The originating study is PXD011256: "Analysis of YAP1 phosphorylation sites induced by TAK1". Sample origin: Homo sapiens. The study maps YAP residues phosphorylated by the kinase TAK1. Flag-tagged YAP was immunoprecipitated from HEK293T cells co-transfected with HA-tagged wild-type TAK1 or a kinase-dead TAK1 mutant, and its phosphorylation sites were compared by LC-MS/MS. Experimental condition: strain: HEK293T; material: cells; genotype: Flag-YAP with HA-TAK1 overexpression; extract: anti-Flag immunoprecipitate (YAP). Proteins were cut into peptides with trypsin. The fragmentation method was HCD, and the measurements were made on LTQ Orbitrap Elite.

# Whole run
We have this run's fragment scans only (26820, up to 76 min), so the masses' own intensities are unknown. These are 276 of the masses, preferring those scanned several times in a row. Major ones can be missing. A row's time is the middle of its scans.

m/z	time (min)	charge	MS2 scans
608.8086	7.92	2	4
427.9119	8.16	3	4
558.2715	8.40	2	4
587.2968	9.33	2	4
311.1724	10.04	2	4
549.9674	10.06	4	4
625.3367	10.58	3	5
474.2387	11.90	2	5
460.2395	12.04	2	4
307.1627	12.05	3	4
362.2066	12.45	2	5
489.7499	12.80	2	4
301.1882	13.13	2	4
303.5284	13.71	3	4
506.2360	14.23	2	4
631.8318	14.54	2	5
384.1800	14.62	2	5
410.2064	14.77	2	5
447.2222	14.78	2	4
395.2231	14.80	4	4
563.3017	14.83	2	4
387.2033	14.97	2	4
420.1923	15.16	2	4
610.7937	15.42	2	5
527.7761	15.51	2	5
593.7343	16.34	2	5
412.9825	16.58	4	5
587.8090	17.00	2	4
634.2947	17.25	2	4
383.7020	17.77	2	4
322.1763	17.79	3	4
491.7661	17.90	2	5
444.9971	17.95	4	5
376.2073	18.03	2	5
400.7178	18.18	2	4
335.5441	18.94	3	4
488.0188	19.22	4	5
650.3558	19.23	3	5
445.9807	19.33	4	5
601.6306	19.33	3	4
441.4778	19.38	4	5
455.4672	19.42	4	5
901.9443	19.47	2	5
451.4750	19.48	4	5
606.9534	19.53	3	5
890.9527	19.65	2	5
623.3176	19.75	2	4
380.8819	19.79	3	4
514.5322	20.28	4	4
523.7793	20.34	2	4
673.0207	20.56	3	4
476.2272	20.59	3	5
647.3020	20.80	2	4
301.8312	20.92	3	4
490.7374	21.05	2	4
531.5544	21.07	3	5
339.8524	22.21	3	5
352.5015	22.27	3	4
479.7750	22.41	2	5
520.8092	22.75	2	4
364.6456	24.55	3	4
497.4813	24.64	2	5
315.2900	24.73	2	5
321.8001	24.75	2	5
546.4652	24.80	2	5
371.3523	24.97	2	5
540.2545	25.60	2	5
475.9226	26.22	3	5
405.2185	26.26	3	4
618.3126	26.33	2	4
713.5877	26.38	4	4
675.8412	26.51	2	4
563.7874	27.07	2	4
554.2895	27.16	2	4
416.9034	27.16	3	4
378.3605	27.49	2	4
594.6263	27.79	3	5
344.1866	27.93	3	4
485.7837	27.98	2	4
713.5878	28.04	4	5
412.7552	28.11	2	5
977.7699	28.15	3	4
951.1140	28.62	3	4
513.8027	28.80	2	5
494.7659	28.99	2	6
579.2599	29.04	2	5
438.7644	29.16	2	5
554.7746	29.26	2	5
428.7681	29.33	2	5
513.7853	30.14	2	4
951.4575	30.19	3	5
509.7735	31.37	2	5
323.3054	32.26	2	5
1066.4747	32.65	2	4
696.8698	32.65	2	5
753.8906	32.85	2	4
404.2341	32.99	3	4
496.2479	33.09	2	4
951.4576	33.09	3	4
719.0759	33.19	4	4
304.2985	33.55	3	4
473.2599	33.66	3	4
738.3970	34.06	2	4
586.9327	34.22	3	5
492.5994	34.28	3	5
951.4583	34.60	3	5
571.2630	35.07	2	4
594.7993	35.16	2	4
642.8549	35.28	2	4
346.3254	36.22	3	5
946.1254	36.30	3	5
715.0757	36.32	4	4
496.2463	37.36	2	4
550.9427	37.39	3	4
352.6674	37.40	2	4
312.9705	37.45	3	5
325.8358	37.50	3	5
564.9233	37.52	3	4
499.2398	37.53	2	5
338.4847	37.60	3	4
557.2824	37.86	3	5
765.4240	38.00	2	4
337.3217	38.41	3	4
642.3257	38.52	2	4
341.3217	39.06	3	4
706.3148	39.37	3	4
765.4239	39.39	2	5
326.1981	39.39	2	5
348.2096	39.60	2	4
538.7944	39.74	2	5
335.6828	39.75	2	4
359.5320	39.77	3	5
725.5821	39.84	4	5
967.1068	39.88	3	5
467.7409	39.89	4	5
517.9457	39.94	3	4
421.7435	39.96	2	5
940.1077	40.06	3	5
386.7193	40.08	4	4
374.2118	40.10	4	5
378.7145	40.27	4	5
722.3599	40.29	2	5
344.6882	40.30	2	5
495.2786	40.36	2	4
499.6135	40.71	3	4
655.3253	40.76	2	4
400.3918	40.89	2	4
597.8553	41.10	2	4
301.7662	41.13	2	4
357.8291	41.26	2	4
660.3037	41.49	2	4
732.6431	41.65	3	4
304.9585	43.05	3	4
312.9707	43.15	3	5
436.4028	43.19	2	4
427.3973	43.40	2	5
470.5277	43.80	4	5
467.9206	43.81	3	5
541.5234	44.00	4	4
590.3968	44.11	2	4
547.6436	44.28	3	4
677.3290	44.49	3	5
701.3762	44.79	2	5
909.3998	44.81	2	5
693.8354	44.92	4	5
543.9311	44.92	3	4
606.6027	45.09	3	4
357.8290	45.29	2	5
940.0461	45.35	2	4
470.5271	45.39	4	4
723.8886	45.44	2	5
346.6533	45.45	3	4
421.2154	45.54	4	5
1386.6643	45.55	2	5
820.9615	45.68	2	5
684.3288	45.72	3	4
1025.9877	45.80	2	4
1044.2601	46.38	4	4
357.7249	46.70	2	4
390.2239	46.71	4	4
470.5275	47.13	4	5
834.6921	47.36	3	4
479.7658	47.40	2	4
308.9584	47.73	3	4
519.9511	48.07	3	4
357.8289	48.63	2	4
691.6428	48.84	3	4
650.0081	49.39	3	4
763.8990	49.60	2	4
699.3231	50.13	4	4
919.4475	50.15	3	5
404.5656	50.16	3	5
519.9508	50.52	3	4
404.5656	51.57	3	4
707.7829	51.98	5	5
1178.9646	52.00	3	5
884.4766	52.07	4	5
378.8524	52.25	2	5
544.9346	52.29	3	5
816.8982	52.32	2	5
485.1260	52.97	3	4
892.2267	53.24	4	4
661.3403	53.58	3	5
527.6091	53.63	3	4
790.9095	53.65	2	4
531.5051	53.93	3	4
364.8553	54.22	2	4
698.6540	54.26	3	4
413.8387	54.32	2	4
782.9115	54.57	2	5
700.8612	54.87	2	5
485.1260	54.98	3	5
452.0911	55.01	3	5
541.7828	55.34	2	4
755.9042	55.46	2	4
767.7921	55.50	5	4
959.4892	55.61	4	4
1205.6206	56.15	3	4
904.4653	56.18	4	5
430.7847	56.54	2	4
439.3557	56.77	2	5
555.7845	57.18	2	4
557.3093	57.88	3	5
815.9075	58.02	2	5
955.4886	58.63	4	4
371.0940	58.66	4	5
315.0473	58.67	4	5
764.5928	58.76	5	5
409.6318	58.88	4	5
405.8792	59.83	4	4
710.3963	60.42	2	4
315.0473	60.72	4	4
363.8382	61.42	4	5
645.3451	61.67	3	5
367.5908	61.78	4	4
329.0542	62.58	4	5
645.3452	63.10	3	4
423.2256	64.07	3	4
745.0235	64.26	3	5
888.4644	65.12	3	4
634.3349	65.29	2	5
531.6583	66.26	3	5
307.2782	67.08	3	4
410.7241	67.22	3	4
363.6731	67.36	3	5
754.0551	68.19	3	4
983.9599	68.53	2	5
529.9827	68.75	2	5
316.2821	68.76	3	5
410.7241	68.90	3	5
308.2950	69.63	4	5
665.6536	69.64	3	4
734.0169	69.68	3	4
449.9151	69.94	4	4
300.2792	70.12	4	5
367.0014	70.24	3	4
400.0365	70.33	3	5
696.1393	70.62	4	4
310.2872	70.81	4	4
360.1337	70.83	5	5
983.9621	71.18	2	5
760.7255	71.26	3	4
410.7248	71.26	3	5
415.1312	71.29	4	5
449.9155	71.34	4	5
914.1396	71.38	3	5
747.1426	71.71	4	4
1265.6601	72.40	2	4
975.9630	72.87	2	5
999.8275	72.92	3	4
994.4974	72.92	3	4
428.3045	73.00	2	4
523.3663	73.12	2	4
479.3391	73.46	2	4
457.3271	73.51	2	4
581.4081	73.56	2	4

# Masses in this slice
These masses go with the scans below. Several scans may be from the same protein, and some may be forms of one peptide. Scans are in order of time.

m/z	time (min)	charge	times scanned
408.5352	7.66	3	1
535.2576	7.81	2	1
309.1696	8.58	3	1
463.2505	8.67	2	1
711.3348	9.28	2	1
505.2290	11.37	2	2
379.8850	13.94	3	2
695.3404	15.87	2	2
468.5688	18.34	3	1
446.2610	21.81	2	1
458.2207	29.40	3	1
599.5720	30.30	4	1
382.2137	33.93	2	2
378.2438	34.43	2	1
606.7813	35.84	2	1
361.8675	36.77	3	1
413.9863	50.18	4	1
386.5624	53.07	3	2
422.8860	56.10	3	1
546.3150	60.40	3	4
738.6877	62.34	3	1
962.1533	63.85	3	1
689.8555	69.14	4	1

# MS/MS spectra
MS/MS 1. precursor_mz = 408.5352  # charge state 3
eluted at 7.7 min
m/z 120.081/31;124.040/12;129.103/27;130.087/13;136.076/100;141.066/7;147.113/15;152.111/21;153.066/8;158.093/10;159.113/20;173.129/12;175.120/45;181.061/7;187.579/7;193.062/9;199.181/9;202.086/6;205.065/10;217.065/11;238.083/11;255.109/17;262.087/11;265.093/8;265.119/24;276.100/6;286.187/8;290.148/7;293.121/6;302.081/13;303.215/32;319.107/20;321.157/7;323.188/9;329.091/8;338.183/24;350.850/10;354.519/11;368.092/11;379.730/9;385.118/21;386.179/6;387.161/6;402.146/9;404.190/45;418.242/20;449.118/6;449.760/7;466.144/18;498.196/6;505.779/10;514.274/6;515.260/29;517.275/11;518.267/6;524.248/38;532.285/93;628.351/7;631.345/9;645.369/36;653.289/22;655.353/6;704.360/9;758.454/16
Putative peptide: M[Oxidation]NGM[Oxidation]LLNDRK
Estimated probability: 99%
Source protein: Polyadenylate-binding protein 1 (PABPC1, P11940) (or a close relative)
Matched peaks:
129.10 → y1-H2O
130.09 → y1-NH3
147.11 → y1
152.11 → y2²⁺
255.11 → b3-CH4SO
262.09 → b2
286.19 → y2-NH3
302.08 → b3-NH3
303.22 → y2
319.11 → b3
323.19 → y5²⁺
379.73 → y6²⁺
386.18 → internal NDR
402.15 → b4-CH4SO
418.24 → y3
449.12 → b4-NH3
466.14 → b4
514.27 → y4-H2O
515.26 → y4-NH3
532.29 → y4
645.37 → y5
758.45 → y6

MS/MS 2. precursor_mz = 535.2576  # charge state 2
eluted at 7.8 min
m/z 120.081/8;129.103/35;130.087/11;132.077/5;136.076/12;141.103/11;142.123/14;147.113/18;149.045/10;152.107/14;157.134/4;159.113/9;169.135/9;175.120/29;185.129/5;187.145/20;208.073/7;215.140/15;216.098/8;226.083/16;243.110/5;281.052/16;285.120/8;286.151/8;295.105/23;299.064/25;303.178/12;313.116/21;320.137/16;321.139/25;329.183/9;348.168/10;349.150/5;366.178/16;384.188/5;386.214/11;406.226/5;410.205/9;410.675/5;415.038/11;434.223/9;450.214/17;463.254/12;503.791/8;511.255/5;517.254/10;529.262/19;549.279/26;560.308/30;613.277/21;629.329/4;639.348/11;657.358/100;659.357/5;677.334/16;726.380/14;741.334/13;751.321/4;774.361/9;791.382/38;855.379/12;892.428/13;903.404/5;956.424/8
Putative peptide: LTNQYM[Oxidation]QR
Estimated probability: 90%
Source protein: Polyadenylate-binding protein 1 (PABPC1, P11940) (or a close relative)
Matched peaks:
136.08 → Imm-Y
175.12 → y1
187.15 → a2
215.14 → b2
286.15 → y2-NH3
303.18 → y2
329.18 → b3
386.21 → y3-CH4SO
450.21 → y3
549.28 → y4-CH4SO
613.28 → y4
677.33 → y5-CH4SO
741.33 → y5
791.38 → y6-CH4SO
855.38 → y6
892.43 → y7-CH4SO
956.42 → y7

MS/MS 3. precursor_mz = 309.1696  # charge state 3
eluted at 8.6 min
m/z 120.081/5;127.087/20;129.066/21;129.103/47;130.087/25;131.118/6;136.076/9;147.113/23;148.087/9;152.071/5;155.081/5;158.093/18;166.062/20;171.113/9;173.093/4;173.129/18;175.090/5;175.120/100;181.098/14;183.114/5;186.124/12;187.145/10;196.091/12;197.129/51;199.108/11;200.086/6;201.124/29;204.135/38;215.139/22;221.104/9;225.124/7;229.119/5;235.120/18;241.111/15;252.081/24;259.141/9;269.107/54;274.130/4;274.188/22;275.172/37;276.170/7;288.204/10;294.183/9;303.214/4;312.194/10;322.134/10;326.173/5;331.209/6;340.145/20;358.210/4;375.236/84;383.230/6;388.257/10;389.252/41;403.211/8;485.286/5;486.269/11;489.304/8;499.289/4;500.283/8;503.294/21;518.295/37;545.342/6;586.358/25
Putative peptide: AMHPTLAGK
Estimated probability: 99%
Source protein: Polyadenylate-binding protein 1 (PABPC1, P11940) (or a close relative)
Matched peaks:
129.10 → y1-H2O
130.09 → y1-NH3
147.11 → y1
175.09 → a2
186.12 → y2-H2O
204.14 → y2
275.17 → y3
322.13 → b3-H2O
326.17 → b6²⁺
340.15 → b3
388.26 → y4
489.30 → y5
586.36 → y6

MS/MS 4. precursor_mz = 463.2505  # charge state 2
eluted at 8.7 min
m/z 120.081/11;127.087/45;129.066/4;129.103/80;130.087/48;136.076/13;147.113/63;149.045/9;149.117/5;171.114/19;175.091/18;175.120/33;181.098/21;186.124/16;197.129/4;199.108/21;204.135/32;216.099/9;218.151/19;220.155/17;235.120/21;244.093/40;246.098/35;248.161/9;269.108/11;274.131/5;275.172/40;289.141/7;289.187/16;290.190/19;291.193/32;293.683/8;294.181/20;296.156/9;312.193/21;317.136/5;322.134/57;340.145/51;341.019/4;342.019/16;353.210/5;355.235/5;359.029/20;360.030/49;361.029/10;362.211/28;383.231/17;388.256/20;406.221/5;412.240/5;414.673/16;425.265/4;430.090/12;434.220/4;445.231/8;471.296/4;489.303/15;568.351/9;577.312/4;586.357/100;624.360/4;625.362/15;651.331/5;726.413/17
Same neutral mass as scan 3, in a different charge state and at about the same time. The peaks in common include scan 3's b3, y1, y2, y3, y4, y5 and y6.
Putative peptide: AMHPTLAGK
Estimated probability: 99%
Source protein: Polyadenylate-binding protein 1 (PABPC1, P11940) (or a close relative)
Matched peaks:
129.10 → y1-H2O
130.09 → y1-NH3
147.11 → y1
175.09 → a2
186.12 → y2-H2O
204.14 → y2
275.17 → y3
293.68 → y6²⁺
294.18 → internal PTL-H2O
312.19 → internal PTL
322.13 → b3-H2O
340.15 → b3
353.21 → y7-H2O²⁺
362.21 → y7²⁺
383.23 → internal PTLA
388.26 → y4
471.30 → y5-H2O
489.30 → y5
568.35 → y6-H2O
586.36 → y6
651.33 → b6

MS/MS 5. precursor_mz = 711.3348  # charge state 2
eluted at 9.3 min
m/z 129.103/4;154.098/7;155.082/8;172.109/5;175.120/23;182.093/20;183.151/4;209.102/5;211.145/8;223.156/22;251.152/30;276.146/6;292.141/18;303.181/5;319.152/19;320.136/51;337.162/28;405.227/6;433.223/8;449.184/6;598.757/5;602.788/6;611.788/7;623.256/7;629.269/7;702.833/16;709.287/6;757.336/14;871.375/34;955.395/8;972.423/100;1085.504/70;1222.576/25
Putative peptide: QAHLTNQYM[Dioxidation]QR
Estimated probability: 90%
Source protein: Polyadenylate-binding protein 1 (PABPC1, P11940)
Matched peaks:
172.11 → a2
175.12 → y1
182.09 → b2-H2O
209.10 → internal AH
223.16 → internal HL-CO
251.15 → internal HL
276.15 → b5²⁺
303.18 → y2
319.15 → b3-H2O
320.14 → b3-NH3
337.16 → b3
433.22 → b4-NH3
449.18 → y3-NH3
602.79 → y9-H2O²⁺
611.79 → y9²⁺
629.27 → y4
702.83 → parent-NH3²⁺
757.34 → y5
871.38 → y6
955.40 → y7-NH3
972.42 → y7
1085.50 → y8
1222.58 → y9

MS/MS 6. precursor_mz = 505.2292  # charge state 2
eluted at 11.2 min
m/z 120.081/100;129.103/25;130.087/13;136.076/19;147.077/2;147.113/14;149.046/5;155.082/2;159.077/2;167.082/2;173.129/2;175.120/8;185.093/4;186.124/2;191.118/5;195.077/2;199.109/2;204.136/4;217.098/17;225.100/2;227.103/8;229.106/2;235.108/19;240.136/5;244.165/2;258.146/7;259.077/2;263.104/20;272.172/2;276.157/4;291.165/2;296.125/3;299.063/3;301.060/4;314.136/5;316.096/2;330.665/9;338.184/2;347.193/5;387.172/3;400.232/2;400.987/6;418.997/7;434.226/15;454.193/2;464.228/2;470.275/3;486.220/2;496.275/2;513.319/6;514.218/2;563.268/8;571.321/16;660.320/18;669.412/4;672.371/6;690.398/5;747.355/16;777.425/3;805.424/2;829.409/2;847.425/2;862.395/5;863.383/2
Putative peptide: FDSPESAEK
Estimated probability: 99%
Source protein: Myelin expression factor 2 (MYEF2, Q9P2K5)
Matched peaks:
120.08 → Imm-F
129.10 → y1-H2O
130.09 → y1-NH3
147.11 → y1
159.08 → internal SA
167.08 → internal SP-H2O
185.09 → internal SP
199.11 → internal PE-CO
227.10 → internal PE
235.11 → a2
258.15 → y2-H2O
263.10 → b2
276.16 → y2
296.13 → internal SPE-H2O
314.14 → internal SPE
330.67 → y6²⁺
347.19 → y3
434.23 → y4
514.22 → internal PESAE
563.27 → y5
660.32 → y6
747.36 → y7

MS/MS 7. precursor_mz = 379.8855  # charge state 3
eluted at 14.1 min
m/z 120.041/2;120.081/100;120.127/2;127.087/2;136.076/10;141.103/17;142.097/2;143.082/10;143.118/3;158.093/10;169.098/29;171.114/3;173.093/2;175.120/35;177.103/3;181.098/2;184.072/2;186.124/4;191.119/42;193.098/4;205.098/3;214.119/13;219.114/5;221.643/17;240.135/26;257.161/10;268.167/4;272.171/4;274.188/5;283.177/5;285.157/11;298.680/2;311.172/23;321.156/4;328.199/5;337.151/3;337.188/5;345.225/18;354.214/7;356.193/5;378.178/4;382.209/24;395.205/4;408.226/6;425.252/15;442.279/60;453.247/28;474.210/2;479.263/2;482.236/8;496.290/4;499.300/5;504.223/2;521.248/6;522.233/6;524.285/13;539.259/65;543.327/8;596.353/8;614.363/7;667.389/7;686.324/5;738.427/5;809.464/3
Putative peptide: PAAAAAAATPAVR
Estimated probability: 99%
Source protein: Polyadenylate-binding protein 1 (PABPC1, P11940)
Matched peaks:
141.10 → a2
143.08 → internal AA
143.12 → internal AV-CO
158.09 → y1-NH3
169.10 → b2
171.11 → internal AV
173.09 → internal AT
175.12 → y1
214.12 → internal AAA
221.64 → y4²⁺
240.14 → b3
257.16 → y2-NH3
268.17 → internal PAV
274.19 → y2
283.18 → a4
285.16 → internal AAAA
298.68 → y6-H2O²⁺
311.17 → b4
328.20 → y3-NH3
345.23 → y3
354.21 → a5
382.21 → b5
425.25 → y4-NH3
442.28 → y4
453.25 → b6
496.29 → a7
524.29 → b7
543.33 → y5
596.35 → y6-H2O
614.36 → y6
667.39 → y7-H2O
738.43 → y8-H2O
809.46 → y9-H2O

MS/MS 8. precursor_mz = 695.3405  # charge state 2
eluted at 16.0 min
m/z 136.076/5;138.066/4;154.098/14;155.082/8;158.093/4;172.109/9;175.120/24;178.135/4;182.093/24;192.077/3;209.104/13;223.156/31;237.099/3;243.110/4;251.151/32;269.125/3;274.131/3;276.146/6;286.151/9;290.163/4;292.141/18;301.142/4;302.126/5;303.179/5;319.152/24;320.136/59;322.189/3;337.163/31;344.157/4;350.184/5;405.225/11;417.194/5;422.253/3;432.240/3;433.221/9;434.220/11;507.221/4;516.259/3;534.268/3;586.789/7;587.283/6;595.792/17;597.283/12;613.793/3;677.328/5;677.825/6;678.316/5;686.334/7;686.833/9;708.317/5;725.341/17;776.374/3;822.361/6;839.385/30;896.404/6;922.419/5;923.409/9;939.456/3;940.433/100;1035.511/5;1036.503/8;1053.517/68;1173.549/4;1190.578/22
Against scan 5, this peptide measures about 31.99 Da lighter. Recurring here: scan 5's b3, y1 and y2. Moved by the same mass: scan 5's y4 to 597.28, y5 to 725.34, y6 to 839.39, y7 to 940.43, y8 to 1053.52.
Putative peptide: QAHLTNQYMQR
Estimated probability: 99%
Source protein: Polyadenylate-binding protein 1 (PABPC1, P11940)
Matched peaks:
136.08 → Imm-Y
158.09 → y1-NH3
172.11 → a2
175.12 → y1
182.09 → b2-H2O
209.10 → internal AH
223.16 → internal HL-CO
243.11 → internal NQ
251.15 → internal HL
286.15 → y2-NH3
303.18 → y2
319.15 → b3-H2O
320.14 → b3-NH3
322.19 → internal AHL
337.16 → b3
344.16 → internal TNQ
417.19 → y3-NH3
432.24 → b4-H2O
433.22 → b4-NH3
434.22 → y3
507.22 → internal TNQY
534.27 → b5-NH3
586.79 → y9-H2O²⁺
587.28 → y9-NH3²⁺
595.79 → y9²⁺
597.28 → y4
686.33 → parent-H2O²⁺
686.83 → parent-NH3²⁺
708.32 → y5-NH3
725.34 → y5
776.37 → b7-NH3
822.36 → y6-NH3
839.39 → y6
922.42 → y7-H2O
923.41 → y7-NH3
940.43 → y7
1035.51 → y8-H2O
1053.52 → y8
1173.55 → y9-NH3
1190.58 → y9

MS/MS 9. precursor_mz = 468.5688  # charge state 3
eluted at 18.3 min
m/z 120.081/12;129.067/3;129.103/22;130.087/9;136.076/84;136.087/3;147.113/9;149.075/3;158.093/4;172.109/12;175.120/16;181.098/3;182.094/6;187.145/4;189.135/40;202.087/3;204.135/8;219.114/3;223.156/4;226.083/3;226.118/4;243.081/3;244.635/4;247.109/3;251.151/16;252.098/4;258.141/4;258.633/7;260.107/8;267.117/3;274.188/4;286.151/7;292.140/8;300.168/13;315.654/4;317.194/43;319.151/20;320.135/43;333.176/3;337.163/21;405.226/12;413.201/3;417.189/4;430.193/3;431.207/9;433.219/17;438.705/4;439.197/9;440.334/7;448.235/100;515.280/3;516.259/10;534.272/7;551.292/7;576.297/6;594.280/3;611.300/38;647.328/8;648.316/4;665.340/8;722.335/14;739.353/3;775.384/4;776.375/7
Relative to scan 8, the neutral mass is about 14.02 Da heavier. The peaks in common include that scan's b3. Shifted by that mass: scan 8's y1 to 189.14, y2 to 317.19, y3 to 448.24, y4 to 611.30, y5 to 739.35.
Putative peptide: QAHLTNQYMQR[Methyl]
Estimated probability: 85%
Could also be: other, probability 15%
Source protein: Polyadenylate-binding protein 1 (PABPC1, P11940)
Matched peaks:
136.08 → Imm-Y
172.11 → a2
182.09 → b2-H2O
189.14 → y1
223.16 → internal HL-CO
251.15 → internal HL
260.11 → internal MQ
300.17 → y2-NH3
317.19 → y2
319.15 → b3-H2O
320.14 → b3-NH3
333.18 → b6²⁺
337.16 → b3
431.21 → y3-NH3
433.22 → b4-NH3
448.24 → y3
534.27 → y8²⁺
551.29 → b5
611.30 → y4
647.33 → b6-H2O
648.32 → b6-NH3
665.34 → b6
722.34 → y5-NH3
739.35 → y5
775.38 → b7-H2O
776.38 → b7-NH3

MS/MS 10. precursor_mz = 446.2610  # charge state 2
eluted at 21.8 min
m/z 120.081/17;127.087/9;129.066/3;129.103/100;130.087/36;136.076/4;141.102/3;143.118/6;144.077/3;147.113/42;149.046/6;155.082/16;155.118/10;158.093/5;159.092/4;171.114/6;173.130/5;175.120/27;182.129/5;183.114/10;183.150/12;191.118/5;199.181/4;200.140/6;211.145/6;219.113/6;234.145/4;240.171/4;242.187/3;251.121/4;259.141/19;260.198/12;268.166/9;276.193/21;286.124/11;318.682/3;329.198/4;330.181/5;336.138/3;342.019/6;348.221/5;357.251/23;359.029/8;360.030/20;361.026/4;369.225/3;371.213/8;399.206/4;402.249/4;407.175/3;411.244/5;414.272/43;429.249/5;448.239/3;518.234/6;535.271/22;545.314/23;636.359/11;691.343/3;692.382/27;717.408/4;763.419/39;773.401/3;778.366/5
Putative peptide: KAFMGPLK
Estimated probability: 99%
Source protein: Large ribosomal subunit protein uL3 (RPL3, P39023)
Matched peaks:
120.08 → Imm-F
127.09 → internal GP-CO
129.10 → y1-H2O
130.09 → y1-NH3
147.11 → y1
155.08 → internal GP
182.13 → b2-H2O
183.11 → b2-NH3
183.15 → internal PL-CO
191.12 → internal AF-CO
200.14 → b2
211.15 → internal PL
219.11 → internal AF
242.19 → y2-H2O
260.20 → y2
268.17 → internal GPL
286.12 → internal MGP
329.20 → b3-H2O
330.18 → b3-NH3
336.14 → internal FMG
357.25 → y3
399.21 → internal MGPL
407.18 → internal AFMG
414.27 → y4
535.27 → b5
545.31 → y5
692.38 → y6
763.42 → y7

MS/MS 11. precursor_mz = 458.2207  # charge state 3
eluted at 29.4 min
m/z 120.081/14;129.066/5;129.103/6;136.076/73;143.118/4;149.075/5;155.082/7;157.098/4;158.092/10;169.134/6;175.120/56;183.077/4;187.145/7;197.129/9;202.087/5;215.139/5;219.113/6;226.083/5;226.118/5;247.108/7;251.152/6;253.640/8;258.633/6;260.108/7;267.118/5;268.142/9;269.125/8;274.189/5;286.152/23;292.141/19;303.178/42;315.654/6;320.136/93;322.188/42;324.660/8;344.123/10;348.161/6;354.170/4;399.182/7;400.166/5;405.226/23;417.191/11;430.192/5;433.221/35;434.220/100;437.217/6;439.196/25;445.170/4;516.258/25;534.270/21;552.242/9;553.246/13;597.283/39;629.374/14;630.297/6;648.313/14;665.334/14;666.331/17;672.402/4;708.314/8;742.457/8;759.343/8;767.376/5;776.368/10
Against scan 8, the neutral mass is about 17.03 Da lighter. Shared peaks include scan 8's y1, y2, y3 and y4. Shifted by that mass: scan 8's b3 to 320.14.
Putative peptide: [Gln->pyro-Glu]-QAHLTNQYMQR
Estimated probability: 99%
Source protein: Polyadenylate-binding protein 1 (PABPC1, P11940)
Matched peaks:
136.08 → Imm-Y
155.08 → a2
158.09 → y1-NH3
175.12 → y1
183.08 → b2
187.15 → internal LT-CO
197.13 → internal LT-H2O
215.14 → internal LT
251.15 → internal HL
258.63 → b5-H2O²⁺
260.11 → internal MQ
286.15 → y2-NH3
292.14 → a3
303.18 → y2
315.65 → b6-H2O²⁺
320.14 → b3
322.19 → internal AHL
324.66 → b6²⁺
405.23 → a4
417.19 → y3-NH3
433.22 → b4
434.22 → y3
516.26 → b5-H2O
534.27 → b5
597.28 → y4
630.30 → b6-H2O
648.31 → b6
708.31 → y5-NH3
759.34 → b7-NH3
776.37 → b7

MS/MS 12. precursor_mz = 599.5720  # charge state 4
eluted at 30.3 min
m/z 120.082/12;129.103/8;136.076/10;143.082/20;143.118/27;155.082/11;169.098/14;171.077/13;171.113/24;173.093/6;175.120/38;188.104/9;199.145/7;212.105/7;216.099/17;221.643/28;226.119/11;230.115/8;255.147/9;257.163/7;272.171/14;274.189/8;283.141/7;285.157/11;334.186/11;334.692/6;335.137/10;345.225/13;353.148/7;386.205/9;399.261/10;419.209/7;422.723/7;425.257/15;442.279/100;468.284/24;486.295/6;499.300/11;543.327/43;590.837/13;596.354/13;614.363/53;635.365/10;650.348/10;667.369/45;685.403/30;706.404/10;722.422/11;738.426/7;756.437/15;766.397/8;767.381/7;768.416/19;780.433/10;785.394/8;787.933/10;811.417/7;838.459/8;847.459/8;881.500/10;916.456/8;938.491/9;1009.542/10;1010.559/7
Against scan 7, the neutral mass is about 1257.62 Da heavier. The peaks in common include scan 7's y1, y2, y3, y4, y4²⁺, y5 and y6.
Putative peptide: VANTSTQTMGPR[Methyl]PAAAAAAATPAVR
Estimated probability: 75%
Could also be: other, probability 25%
Source protein: Polyadenylate-binding protein 1 (PABPC1, P11940), if the peptide is right
Matched peaks:
143.08 → internal AA
143.12 → a2
155.08 → internal GP
169.10 → internal PA
171.11 → b2
173.09 → internal AT
175.12 → y1
188.10 → internal NT-CO
212.11 → internal TQ-H2O
216.10 → internal NT
221.64 → y4²⁺
230.12 → internal TQ
257.16 → a3
272.17 → y5²⁺
274.19 → y2
285.16 → b3
334.69 → y7-NH3²⁺
345.23 → y3
386.21 → b4
425.26 → y4-NH3
442.28 → y4
543.33 → y5
596.35 → y6-H2O
614.36 → y6
685.40 → y7
722.42 → y16-H2O²⁺
738.43 → y8-H2O
756.44 → y8
787.93 → y17-H2O²⁺
811.42 → b17-H2O²⁺
838.46 → y18-H2O²⁺
847.46 → y18²⁺

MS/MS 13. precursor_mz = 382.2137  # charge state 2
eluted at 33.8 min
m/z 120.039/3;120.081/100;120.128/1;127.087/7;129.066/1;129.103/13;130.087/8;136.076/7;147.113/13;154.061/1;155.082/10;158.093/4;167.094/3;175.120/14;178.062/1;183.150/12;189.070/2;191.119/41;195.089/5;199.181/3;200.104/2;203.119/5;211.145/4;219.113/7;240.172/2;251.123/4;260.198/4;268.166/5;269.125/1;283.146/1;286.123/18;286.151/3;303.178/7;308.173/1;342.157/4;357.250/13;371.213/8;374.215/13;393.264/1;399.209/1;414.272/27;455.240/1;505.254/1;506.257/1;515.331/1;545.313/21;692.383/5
Relative to scan 10, this peptide measures about 128.09 Da lighter. The peaks in common include scan 10's y1, y2, y3, y4, y5 and y6.
Putative peptide: AFMGPLK
Estimated probability: 99%
Source protein: Large ribosomal subunit protein uL3 (RPL3, P39023)
Matched peaks:
120.08 → Imm-F
127.09 → internal GP-CO
129.10 → y1-H2O
130.09 → y1-NH3
147.11 → y1
155.08 → internal GP
183.15 → internal PL-CO
189.07 → internal MG
191.12 → a2
211.15 → internal PL
219.11 → b2
260.20 → y2
268.17 → internal GPL
286.12 → internal MGP
357.25 → y3
399.21 → internal MGPL
414.27 → y4
545.31 → y5
692.38 → y6

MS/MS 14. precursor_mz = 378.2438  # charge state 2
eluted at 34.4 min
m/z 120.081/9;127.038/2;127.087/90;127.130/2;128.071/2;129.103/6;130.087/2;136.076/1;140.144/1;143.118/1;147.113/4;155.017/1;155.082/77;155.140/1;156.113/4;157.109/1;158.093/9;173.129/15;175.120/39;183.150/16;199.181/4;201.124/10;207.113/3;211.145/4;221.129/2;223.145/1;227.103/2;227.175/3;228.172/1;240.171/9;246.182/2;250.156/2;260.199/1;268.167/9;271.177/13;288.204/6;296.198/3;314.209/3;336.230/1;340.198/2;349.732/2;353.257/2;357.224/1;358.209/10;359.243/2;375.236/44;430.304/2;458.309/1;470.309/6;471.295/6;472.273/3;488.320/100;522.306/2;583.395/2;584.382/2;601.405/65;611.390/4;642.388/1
Putative peptide: GPILSIR
Estimated probability: 99%
Source protein: Polyadenylate-binding protein 1 (PABPC1, P11940) (or a close relative)
Matched peaks:
127.09 → a2
155.08 → b2
157.11 → y1-H2O
158.09 → y1-NH3
173.13 → internal LS-CO
175.12 → y1
183.15 → internal PI-CO
199.18 → internal IL-CO
201.12 → internal LS
211.15 → internal PI
227.18 → internal IL
240.17 → a3
250.16 → b3-H2O
268.17 → b3
271.18 → y2-NH3
288.20 → y2
296.20 → internal ILS-H2O
314.21 → internal ILS
349.73 → y6²⁺
357.22 → y3-H2O
358.21 → y3-NH3
375.24 → y3
470.31 → y4-H2O
471.30 → y4-NH3
488.32 → y4
583.40 → y5-H2O
584.38 → y5-NH3
601.41 → y5

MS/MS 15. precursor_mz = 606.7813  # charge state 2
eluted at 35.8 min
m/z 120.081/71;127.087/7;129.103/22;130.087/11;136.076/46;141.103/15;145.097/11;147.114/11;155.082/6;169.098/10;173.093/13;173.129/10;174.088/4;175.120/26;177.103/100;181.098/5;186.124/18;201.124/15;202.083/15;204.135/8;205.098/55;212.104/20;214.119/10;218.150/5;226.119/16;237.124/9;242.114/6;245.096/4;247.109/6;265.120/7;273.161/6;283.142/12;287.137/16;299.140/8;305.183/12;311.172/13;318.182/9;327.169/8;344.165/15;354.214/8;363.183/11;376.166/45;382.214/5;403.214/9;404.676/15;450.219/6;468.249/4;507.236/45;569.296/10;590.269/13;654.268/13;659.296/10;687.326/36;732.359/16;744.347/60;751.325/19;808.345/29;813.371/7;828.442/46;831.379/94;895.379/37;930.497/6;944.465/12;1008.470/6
Putative peptide: GFLSGPM[Oxidation]GSGMR
Estimated probability: 99%
Source protein: Myelin expression factor 2 (MYEF2, Q9P2K5)
Matched peaks:
120.08 → Imm-F
175.12 → y1
177.10 → a2
202.08 → internal GSG
205.10 → b2
242.11 → internal SGP
318.18 → b3
344.17 → y7-CH4SO²⁺
363.18 → y3
376.17 → y7²⁺
404.68 → y8²⁺
450.22 → y4
507.24 → y5
590.27 → y6-CH4SO
654.27 → y6
687.33 → y7-CH4SO
744.35 → y8-CH4SO
751.33 → y7
808.35 → y8
831.38 → y9-CH4SO
895.38 → y9
944.47 → y10-CH4SO
1008.47 → y10

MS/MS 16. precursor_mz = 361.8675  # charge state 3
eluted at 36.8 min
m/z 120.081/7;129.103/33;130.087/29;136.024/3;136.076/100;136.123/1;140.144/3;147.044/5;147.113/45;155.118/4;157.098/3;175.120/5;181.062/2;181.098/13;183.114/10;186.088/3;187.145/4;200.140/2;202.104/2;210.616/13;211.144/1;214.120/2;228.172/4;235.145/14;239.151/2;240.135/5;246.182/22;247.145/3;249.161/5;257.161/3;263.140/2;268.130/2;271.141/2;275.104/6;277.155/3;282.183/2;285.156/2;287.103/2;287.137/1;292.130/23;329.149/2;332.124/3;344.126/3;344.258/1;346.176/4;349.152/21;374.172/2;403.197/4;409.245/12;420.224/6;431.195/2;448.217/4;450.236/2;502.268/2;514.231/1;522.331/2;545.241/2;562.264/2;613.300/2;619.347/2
Putative peptide: YQGVNLYVK
Estimated probability: 99%
Source protein: Polyadenylate-binding protein 1 (PABPC1, P11940) (or a close relative)
Matched peaks:
129.10 → y1-H2O
130.09 → y1-NH3
136.08 → Imm-Y
147.11 → y1
157.10 → internal GV
186.09 → internal QG
214.12 → internal VN
228.17 → y2-H2O
235.15 → internal YV-CO
246.18 → y2
249.16 → internal LY-CO
263.14 → internal YV
271.14 → internal GVN
275.10 → b2-NH3
277.16 → internal LY
285.16 → internal QGV
292.13 → b2
332.12 → b3-NH3
349.15 → b3
409.25 → y3
420.22 → a4
431.20 → b4-NH3
448.22 → b4
522.33 → y4
545.24 → b5-NH3
562.26 → b5
619.35 → y5-NH3

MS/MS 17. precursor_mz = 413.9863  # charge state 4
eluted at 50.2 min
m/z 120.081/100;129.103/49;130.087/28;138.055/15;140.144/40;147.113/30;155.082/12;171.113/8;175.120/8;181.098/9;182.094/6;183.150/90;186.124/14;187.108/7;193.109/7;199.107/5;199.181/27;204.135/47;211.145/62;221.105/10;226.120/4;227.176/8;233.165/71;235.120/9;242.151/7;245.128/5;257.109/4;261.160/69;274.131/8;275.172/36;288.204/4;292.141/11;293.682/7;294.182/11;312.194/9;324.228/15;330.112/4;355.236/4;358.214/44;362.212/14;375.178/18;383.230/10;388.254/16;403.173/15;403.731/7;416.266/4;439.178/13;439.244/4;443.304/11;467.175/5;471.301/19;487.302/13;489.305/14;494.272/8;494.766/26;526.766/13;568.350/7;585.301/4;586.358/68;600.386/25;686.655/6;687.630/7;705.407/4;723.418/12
Relative to scan 3, the neutral mass is about 727.43 Da heavier. Shared peaks include scan 3's y1, y2, y3, y4, y5 and y6.
Putative peptide: LFPLIQAM[Oxidation]HPTLAGK
Estimated probability: 99%
Source protein: Polyadenylate-binding protein 1 (PABPC1, P11940) (or a close relative)
Matched peaks:
120.08 → Imm-F
129.10 → y1-H2O
130.09 → y1-NH3
147.11 → y1
171.11 → internal PT-CO
181.10 → internal PT-H2O
183.15 → internal PL-CO
186.12 → y2-H2O
187.11 → y2-NH3
199.11 → internal PT
199.18 → internal LI-CO
204.14 → y2
211.15 → internal PL
227.18 → internal LI
233.17 → a2
235.12 → internal HP
242.15 → internal IQ
245.13 → internal FP
261.16 → b2
275.17 → y3
293.68 → y6²⁺
294.18 → internal PTL-H2O
312.19 → internal PTL
324.23 → internal PLI
355.24 → internal LIQ
358.21 → b3
362.21 → y7²⁺
383.23 → internal PTLA
388.25 → y4
443.30 → a4
471.30 → b4
489.31 → y5
526.77 → y10-NH3²⁺
568.35 → y6-H2O
586.36 → y6
705.41 → y7-H2O
723.42 → y7

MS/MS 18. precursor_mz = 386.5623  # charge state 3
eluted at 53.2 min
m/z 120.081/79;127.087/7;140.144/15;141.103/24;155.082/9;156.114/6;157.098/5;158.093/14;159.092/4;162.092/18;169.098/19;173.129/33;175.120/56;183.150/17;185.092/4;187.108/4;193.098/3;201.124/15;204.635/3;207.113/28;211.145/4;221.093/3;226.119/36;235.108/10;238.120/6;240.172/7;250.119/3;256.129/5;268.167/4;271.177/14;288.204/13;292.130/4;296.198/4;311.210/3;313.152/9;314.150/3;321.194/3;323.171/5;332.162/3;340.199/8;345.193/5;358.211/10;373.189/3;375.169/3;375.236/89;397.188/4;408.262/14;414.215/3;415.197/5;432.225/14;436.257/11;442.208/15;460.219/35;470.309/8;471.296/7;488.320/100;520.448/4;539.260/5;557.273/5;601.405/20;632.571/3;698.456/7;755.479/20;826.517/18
Compared with scan 14, the neutral mass is about 402.19 Da heavier. The peaks in common include that scan's y1, y2, y3, y4 and y5. Shifted by that mass: that scan's b2 to 557.27 (b6 here).
Putative peptide: FSPAGPILSIR
Estimated probability: 99%
Source protein: Polyadenylate-binding protein 1 (PABPC1, P11940) (or a close relative)
Matched peaks:
120.08 → Imm-F
127.09 → internal GP-CO
141.10 → internal PA-CO
155.08 → internal GP
157.10 → internal SP-CO
158.09 → y1-NH3
169.10 → internal PA
173.13 → internal LS-CO
175.12 → y1
183.15 → internal PI-CO
185.09 → internal SP
201.12 → internal LS
207.11 → a2
211.15 → internal PI
226.12 → internal PAG
235.11 → b2
238.12 → internal SPA-H2O
256.13 → internal SPA
268.17 → internal GPI
271.18 → y2-NH3
288.20 → y2
313.15 → internal SPAG
314.15 → b3-H2O
323.17 → internal PAGP
332.16 → b3
358.21 → y3-NH3
375.24 → y3
432.23 → a5
436.26 → internal PAGPI
442.21 → b5-H2O
460.22 → b5
470.31 → y4-H2O
471.30 → y4-NH3
488.32 → y4
539.26 → b6-H2O
557.27 → b6
601.41 → y5
698.46 → y6
755.48 → y7
826.52 → y8

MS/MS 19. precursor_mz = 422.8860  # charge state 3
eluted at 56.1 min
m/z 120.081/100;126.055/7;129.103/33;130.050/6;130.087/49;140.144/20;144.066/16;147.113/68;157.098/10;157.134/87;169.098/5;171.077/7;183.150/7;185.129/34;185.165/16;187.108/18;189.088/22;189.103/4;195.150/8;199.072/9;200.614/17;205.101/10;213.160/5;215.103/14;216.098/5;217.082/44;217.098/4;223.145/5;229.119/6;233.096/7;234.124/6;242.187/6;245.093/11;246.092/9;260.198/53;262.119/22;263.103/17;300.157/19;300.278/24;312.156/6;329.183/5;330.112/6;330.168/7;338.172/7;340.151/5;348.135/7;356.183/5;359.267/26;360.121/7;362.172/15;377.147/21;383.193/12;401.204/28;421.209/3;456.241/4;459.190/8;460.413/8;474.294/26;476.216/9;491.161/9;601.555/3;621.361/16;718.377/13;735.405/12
Putative peptide: ALDTMNFDVIK
Estimated probability: 99%
Source protein: Polyadenylate-binding protein 1 (PABPC1, P11940) (or a close relative)
Matched peaks:
120.08 → Imm-F
129.10 → y1-H2O
130.09 → y1-NH3
147.11 → y1
157.13 → a2
185.13 → b2
185.17 → internal VI-CO
187.11 → internal DV-CO
189.09 → internal DT-CO
199.07 → internal DT-H2O
205.10 → internal TM-CO
213.16 → internal VI
215.10 → internal DV
217.08 → internal DT
229.12 → internal LD
233.10 → internal TM
234.12 → internal NF-CO
242.19 → y2-H2O
246.09 → internal MN
260.20 → y2
262.12 → internal NF
263.10 → internal FD
300.16 → b3
312.16 → internal LDT-H2O
330.17 → internal LDT
359.27 → y3
362.17 → internal FDV
377.15 → internal NFD
383.19 → b4-H2O
401.20 → b4
474.29 → y4
476.22 → internal NFDV
621.36 → y5
718.38 → y6-NH3
735.41 → y6

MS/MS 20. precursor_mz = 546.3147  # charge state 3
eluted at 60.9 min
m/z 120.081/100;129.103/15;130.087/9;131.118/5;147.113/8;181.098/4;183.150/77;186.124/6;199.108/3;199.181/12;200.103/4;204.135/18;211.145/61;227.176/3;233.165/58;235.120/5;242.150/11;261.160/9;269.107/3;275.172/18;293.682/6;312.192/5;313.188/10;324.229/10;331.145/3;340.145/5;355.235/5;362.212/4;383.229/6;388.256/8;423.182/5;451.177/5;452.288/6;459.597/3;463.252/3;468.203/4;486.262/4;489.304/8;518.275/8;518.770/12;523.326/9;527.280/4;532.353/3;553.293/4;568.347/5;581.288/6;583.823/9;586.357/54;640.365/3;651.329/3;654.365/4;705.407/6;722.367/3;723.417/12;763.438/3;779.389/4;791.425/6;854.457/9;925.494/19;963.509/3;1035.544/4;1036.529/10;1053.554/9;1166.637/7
Relative to scan 17, this peptide measures about 15.99 Da lighter. Recurring here: scan 17's y2, y3, y4, y5, y6, y6²⁺, y7 and y7²⁺.
Putative peptide: LFPLIQAMHPTLAGK
Estimated probability: 99%
Source protein: Polyadenylate-binding protein 1 (PABPC1, P11940) (or a close relative)
Matched peaks:
120.08 → Imm-F
129.10 → y1-H2O
130.09 → y1-NH3
147.11 → y1
181.10 → internal PT-H2O
183.15 → internal PL-CO
186.12 → y2-H2O
199.11 → internal PT
199.18 → internal LI-CO
200.10 → internal QA
204.14 → y2
211.15 → internal PL
227.18 → internal LI
233.17 → a2
235.12 → internal HP
242.15 → internal IQ
261.16 → b2
269.11 → internal MH
275.17 → y3
293.68 → y6²⁺
312.19 → internal PTL
313.19 → internal IQA
324.23 → internal PLI
331.15 → internal QAM
340.15 → internal AMH
355.24 → internal LIQ
362.21 → y7²⁺
383.23 → internal PTLA
388.26 → y4
452.29 → internal PLIQ
459.60 → y13³⁺
463.25 → y9²⁺
468.20 → internal QAMH
489.30 → y5
518.28 → y10-H2O²⁺
518.77 → y10-NH3²⁺
523.33 → internal PLIQA
527.28 → y10²⁺
568.35 → y6-H2O
583.82 → y11²⁺
586.36 → y6
640.37 → y12²⁺
654.37 → internal PLIQAM
705.41 → y7-H2O
723.42 → y7
854.46 → y8
925.49 → y9
1035.54 → y10-H2O
1036.53 → y10-NH3
1053.55 → y10
1166.64 → y11

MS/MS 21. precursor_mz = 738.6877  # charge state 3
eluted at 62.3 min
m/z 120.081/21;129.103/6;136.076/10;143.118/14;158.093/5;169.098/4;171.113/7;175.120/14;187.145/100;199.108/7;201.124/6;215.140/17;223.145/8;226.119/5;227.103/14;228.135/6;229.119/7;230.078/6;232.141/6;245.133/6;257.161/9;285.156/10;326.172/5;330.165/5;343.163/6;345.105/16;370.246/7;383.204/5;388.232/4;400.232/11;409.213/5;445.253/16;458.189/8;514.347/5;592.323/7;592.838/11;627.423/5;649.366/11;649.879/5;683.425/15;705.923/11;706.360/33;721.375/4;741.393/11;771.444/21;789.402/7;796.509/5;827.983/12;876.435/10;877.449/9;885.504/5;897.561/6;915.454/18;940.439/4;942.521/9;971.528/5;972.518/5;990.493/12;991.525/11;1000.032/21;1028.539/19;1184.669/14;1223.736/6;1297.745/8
Putative peptide: IGGGIGFGGLEAMNSM[Oxidation]GGFGGVGR
Estimated probability: 80%
Could also be: IGGGIGFGGLEAM[Oxidation]NSMGGFGGVGR, probability 10%
The fragments leave the site open.
Source protein: Myelin expression factor 2 (MYEF2, Q9P2K5)
Matched peaks (first sequence):
120.08 → Imm-F
143.12 → a2
158.09 → y1-NH3
171.11 → b2
175.12 → y1
228.14 → b3
232.14 → y2
257.16 → a4
285.16 → b4
388.23 → y4
445.25 → y5
592.32 → y6
706.36 → y8
789.40 → y9-CH4SO
876.44 → y10-CH4SO
940.44 → y10

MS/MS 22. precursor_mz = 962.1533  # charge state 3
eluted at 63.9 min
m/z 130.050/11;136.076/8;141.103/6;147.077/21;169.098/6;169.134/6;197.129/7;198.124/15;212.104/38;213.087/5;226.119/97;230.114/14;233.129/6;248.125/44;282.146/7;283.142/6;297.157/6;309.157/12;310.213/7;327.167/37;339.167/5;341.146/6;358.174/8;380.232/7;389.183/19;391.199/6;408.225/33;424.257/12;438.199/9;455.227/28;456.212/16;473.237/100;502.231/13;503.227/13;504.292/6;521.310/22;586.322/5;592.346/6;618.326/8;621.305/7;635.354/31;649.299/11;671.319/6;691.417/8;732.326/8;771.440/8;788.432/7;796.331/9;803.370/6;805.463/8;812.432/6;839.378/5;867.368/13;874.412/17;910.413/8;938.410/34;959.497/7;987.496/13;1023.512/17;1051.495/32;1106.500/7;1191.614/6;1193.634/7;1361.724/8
Putative peptide: AVPNPVINPYQPAPPSGYFM[Oxidation]AAIPQTQ
Estimated probability: 85%
Could also be: other, probability 15%
Source protein: Polyadenylate-binding protein 1 (PABPC1, P11940)
Matched peaks:
130.05 → y1-NH3
136.08 → Imm-Y
147.08 → y1
230.11 → y2-H2O
248.13 → y2
282.15 → internal PPS
297.16 → internal QPA
309.16 → internal PNP
310.21 → internal PVI
327.17 → internal PQT
339.17 → internal PPSG
358.17 → y3-H2O
389.18 → internal PYQ
408.23 → internal VPNP
424.26 → internal NPVI
455.23 → y4-H2O
456.21 → y4-NH3
473.24 → y4
502.23 → internal PPSGY
503.23 → internal NPYQ
521.31 → internal PNPVI
586.32 → y5
635.35 → internal PNPVIN
649.30 → internal PPSGYF
691.42 → b7
788.43 → b8-NH3
805.46 → b8
1193.63 → b11
1361.72 → b13

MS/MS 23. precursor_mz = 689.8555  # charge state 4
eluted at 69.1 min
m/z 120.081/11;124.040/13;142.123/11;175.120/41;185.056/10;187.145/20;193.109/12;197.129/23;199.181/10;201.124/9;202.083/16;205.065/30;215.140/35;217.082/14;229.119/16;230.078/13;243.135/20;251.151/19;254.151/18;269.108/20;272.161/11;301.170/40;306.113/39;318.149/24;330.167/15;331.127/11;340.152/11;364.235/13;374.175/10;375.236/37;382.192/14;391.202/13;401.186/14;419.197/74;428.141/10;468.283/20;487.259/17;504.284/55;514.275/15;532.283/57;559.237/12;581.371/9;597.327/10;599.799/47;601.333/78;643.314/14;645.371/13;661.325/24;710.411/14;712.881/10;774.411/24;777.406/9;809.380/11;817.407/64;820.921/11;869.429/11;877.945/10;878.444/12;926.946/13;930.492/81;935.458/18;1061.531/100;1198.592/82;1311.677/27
Putative peptide: ITGM[Oxidation]LLEIDNSELLHMLESPESLR
Estimated probability: 99%
Source protein: Polyadenylate-binding protein 1 (PABPC1, P11940) (or a close relative)
Matched peaks:
175.12 → y1
187.15 → a2
197.13 → b2-H2O
201.12 → internal SL
202.08 → internal NS
205.07 → internal GM[Oxidation]
215.14 → b2
217.08 → internal SE
229.12 → internal ID
230.08 → internal DN
243.14 → internal LE
251.15 → internal LH
254.15 → b3-H2O
269.11 → internal HM
272.16 → b3
301.17 → y5²⁺
306.11 → internal TGM[Oxidation]
318.15 → internal GM[Oxidation]L
330.17 → internal SEL
331.13 → internal NSE
364.24 → internal LLH
374.18 → internal MLE
375.24 → y3
382.19 → internal LHM
391.20 → a4
401.19 → b4-H2O
419.20 → b4
468.28 → b5-CH4SO
504.28 → y4
514.28 → b5-H2O
532.28 → b5
581.37 → b6-CH4SO
599.80 → y10²⁺
601.33 → y5
645.37 → b6
710.41 → b7-CH4SO
712.88 → y12²⁺
774.41 → b7
777.41 → y13²⁺
817.41 → y7
820.92 → y14²⁺
869.43 → y15-NH3²⁺
877.95 → y15²⁺
878.44 → y15²⁺ M+1
926.95 → y16-NH3²⁺
930.49 → y8
935.46 → y16²⁺
1061.53 → y9
1198.59 → y10
1311.68 → y11

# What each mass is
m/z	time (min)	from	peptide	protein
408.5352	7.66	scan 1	M[Oxidation]NGM[Oxidation]LLNDRK	PABPC1 (or a close relative)
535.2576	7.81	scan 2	LTNQYM[Oxidation]QR	PABPC1 (or a close relative)
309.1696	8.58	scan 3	AMHPTLAGK	PABPC1 (or a close relative)
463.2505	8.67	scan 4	AMHPTLAGK	PABPC1 (or a close relative)
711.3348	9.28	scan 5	QAHLTNQYM[Dioxidation]QR	PABPC1
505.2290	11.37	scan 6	FDSPESAEK	MYEF2
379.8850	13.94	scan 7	PAAAAAAATPAVR	PABPC1
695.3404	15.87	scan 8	QAHLTNQYMQR	PABPC1
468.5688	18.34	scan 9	QAHLTNQYMQR[Methyl]	PABPC1
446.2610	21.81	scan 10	KAFMGPLK	RPL3
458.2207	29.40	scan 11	[Gln->pyro-Glu]-QAHLTNQYMQR	PABPC1
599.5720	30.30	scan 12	VANTSTQTMGPR[Methyl]PAAAAAAATPAVR (uncertain)	PABPC1, if the peptide is right
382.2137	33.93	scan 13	AFMGPLK	RPL3
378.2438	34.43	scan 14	GPILSIR	PABPC1 (or a close relative)
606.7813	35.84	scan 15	GFLSGPM[Oxidation]GSGMR	MYEF2
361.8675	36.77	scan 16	YQGVNLYVK	PABPC1 (or a close relative)
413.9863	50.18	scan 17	LFPLIQAM[Oxidation]HPTLAGK	PABPC1 (or a close relative)
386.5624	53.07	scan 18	FSPAGPILSIR	PABPC1 (or a close relative)
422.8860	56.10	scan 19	ALDTMNFDVIK	PABPC1 (or a close relative)
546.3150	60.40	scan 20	LFPLIQAMHPTLAGK	PABPC1 (or a close relative)
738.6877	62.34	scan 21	IGGGIGFGGLEAMNSM[Oxidation]GGFGGVGR (site uncertain)	MYEF2
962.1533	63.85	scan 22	AVPNPVINPYQPAPPSGYFM[Oxidation]AAIPQTQ	PABPC1
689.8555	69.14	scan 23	ITGM[Oxidation]LLEIDNSELLHMLESPESLR	PABPC1 (or a close relative)

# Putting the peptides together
- Scans 1, 2, 3, 4, 5, 7, 8, 9, 11, 14, 16, 17, 18, 19, 20, 22 and 23: 12 peptides of Polyadenylate-binding protein 1 (PABPC1, P11940). These scans cover residues 31-41, 68-78, 158-167, 291-299, 375-385, 391-417, 494-506 and 566-604 of its 636 residues. 9 of the peptides could also come from a close relative. Scan 12 may belong here too.
- Scans 6, 15 and 21: 3 peptides of Myelin expression factor 2 (MYEF2, Q9P2K5). These scans cover residues 377-400, 504-515 and 569-577 of its 600 residues.
- Scans 10 and 13: 2 peptides of Large ribosomal subunit protein uL3 (RPL3, P39023). These scans cover residues 386-393 of its 403 residues.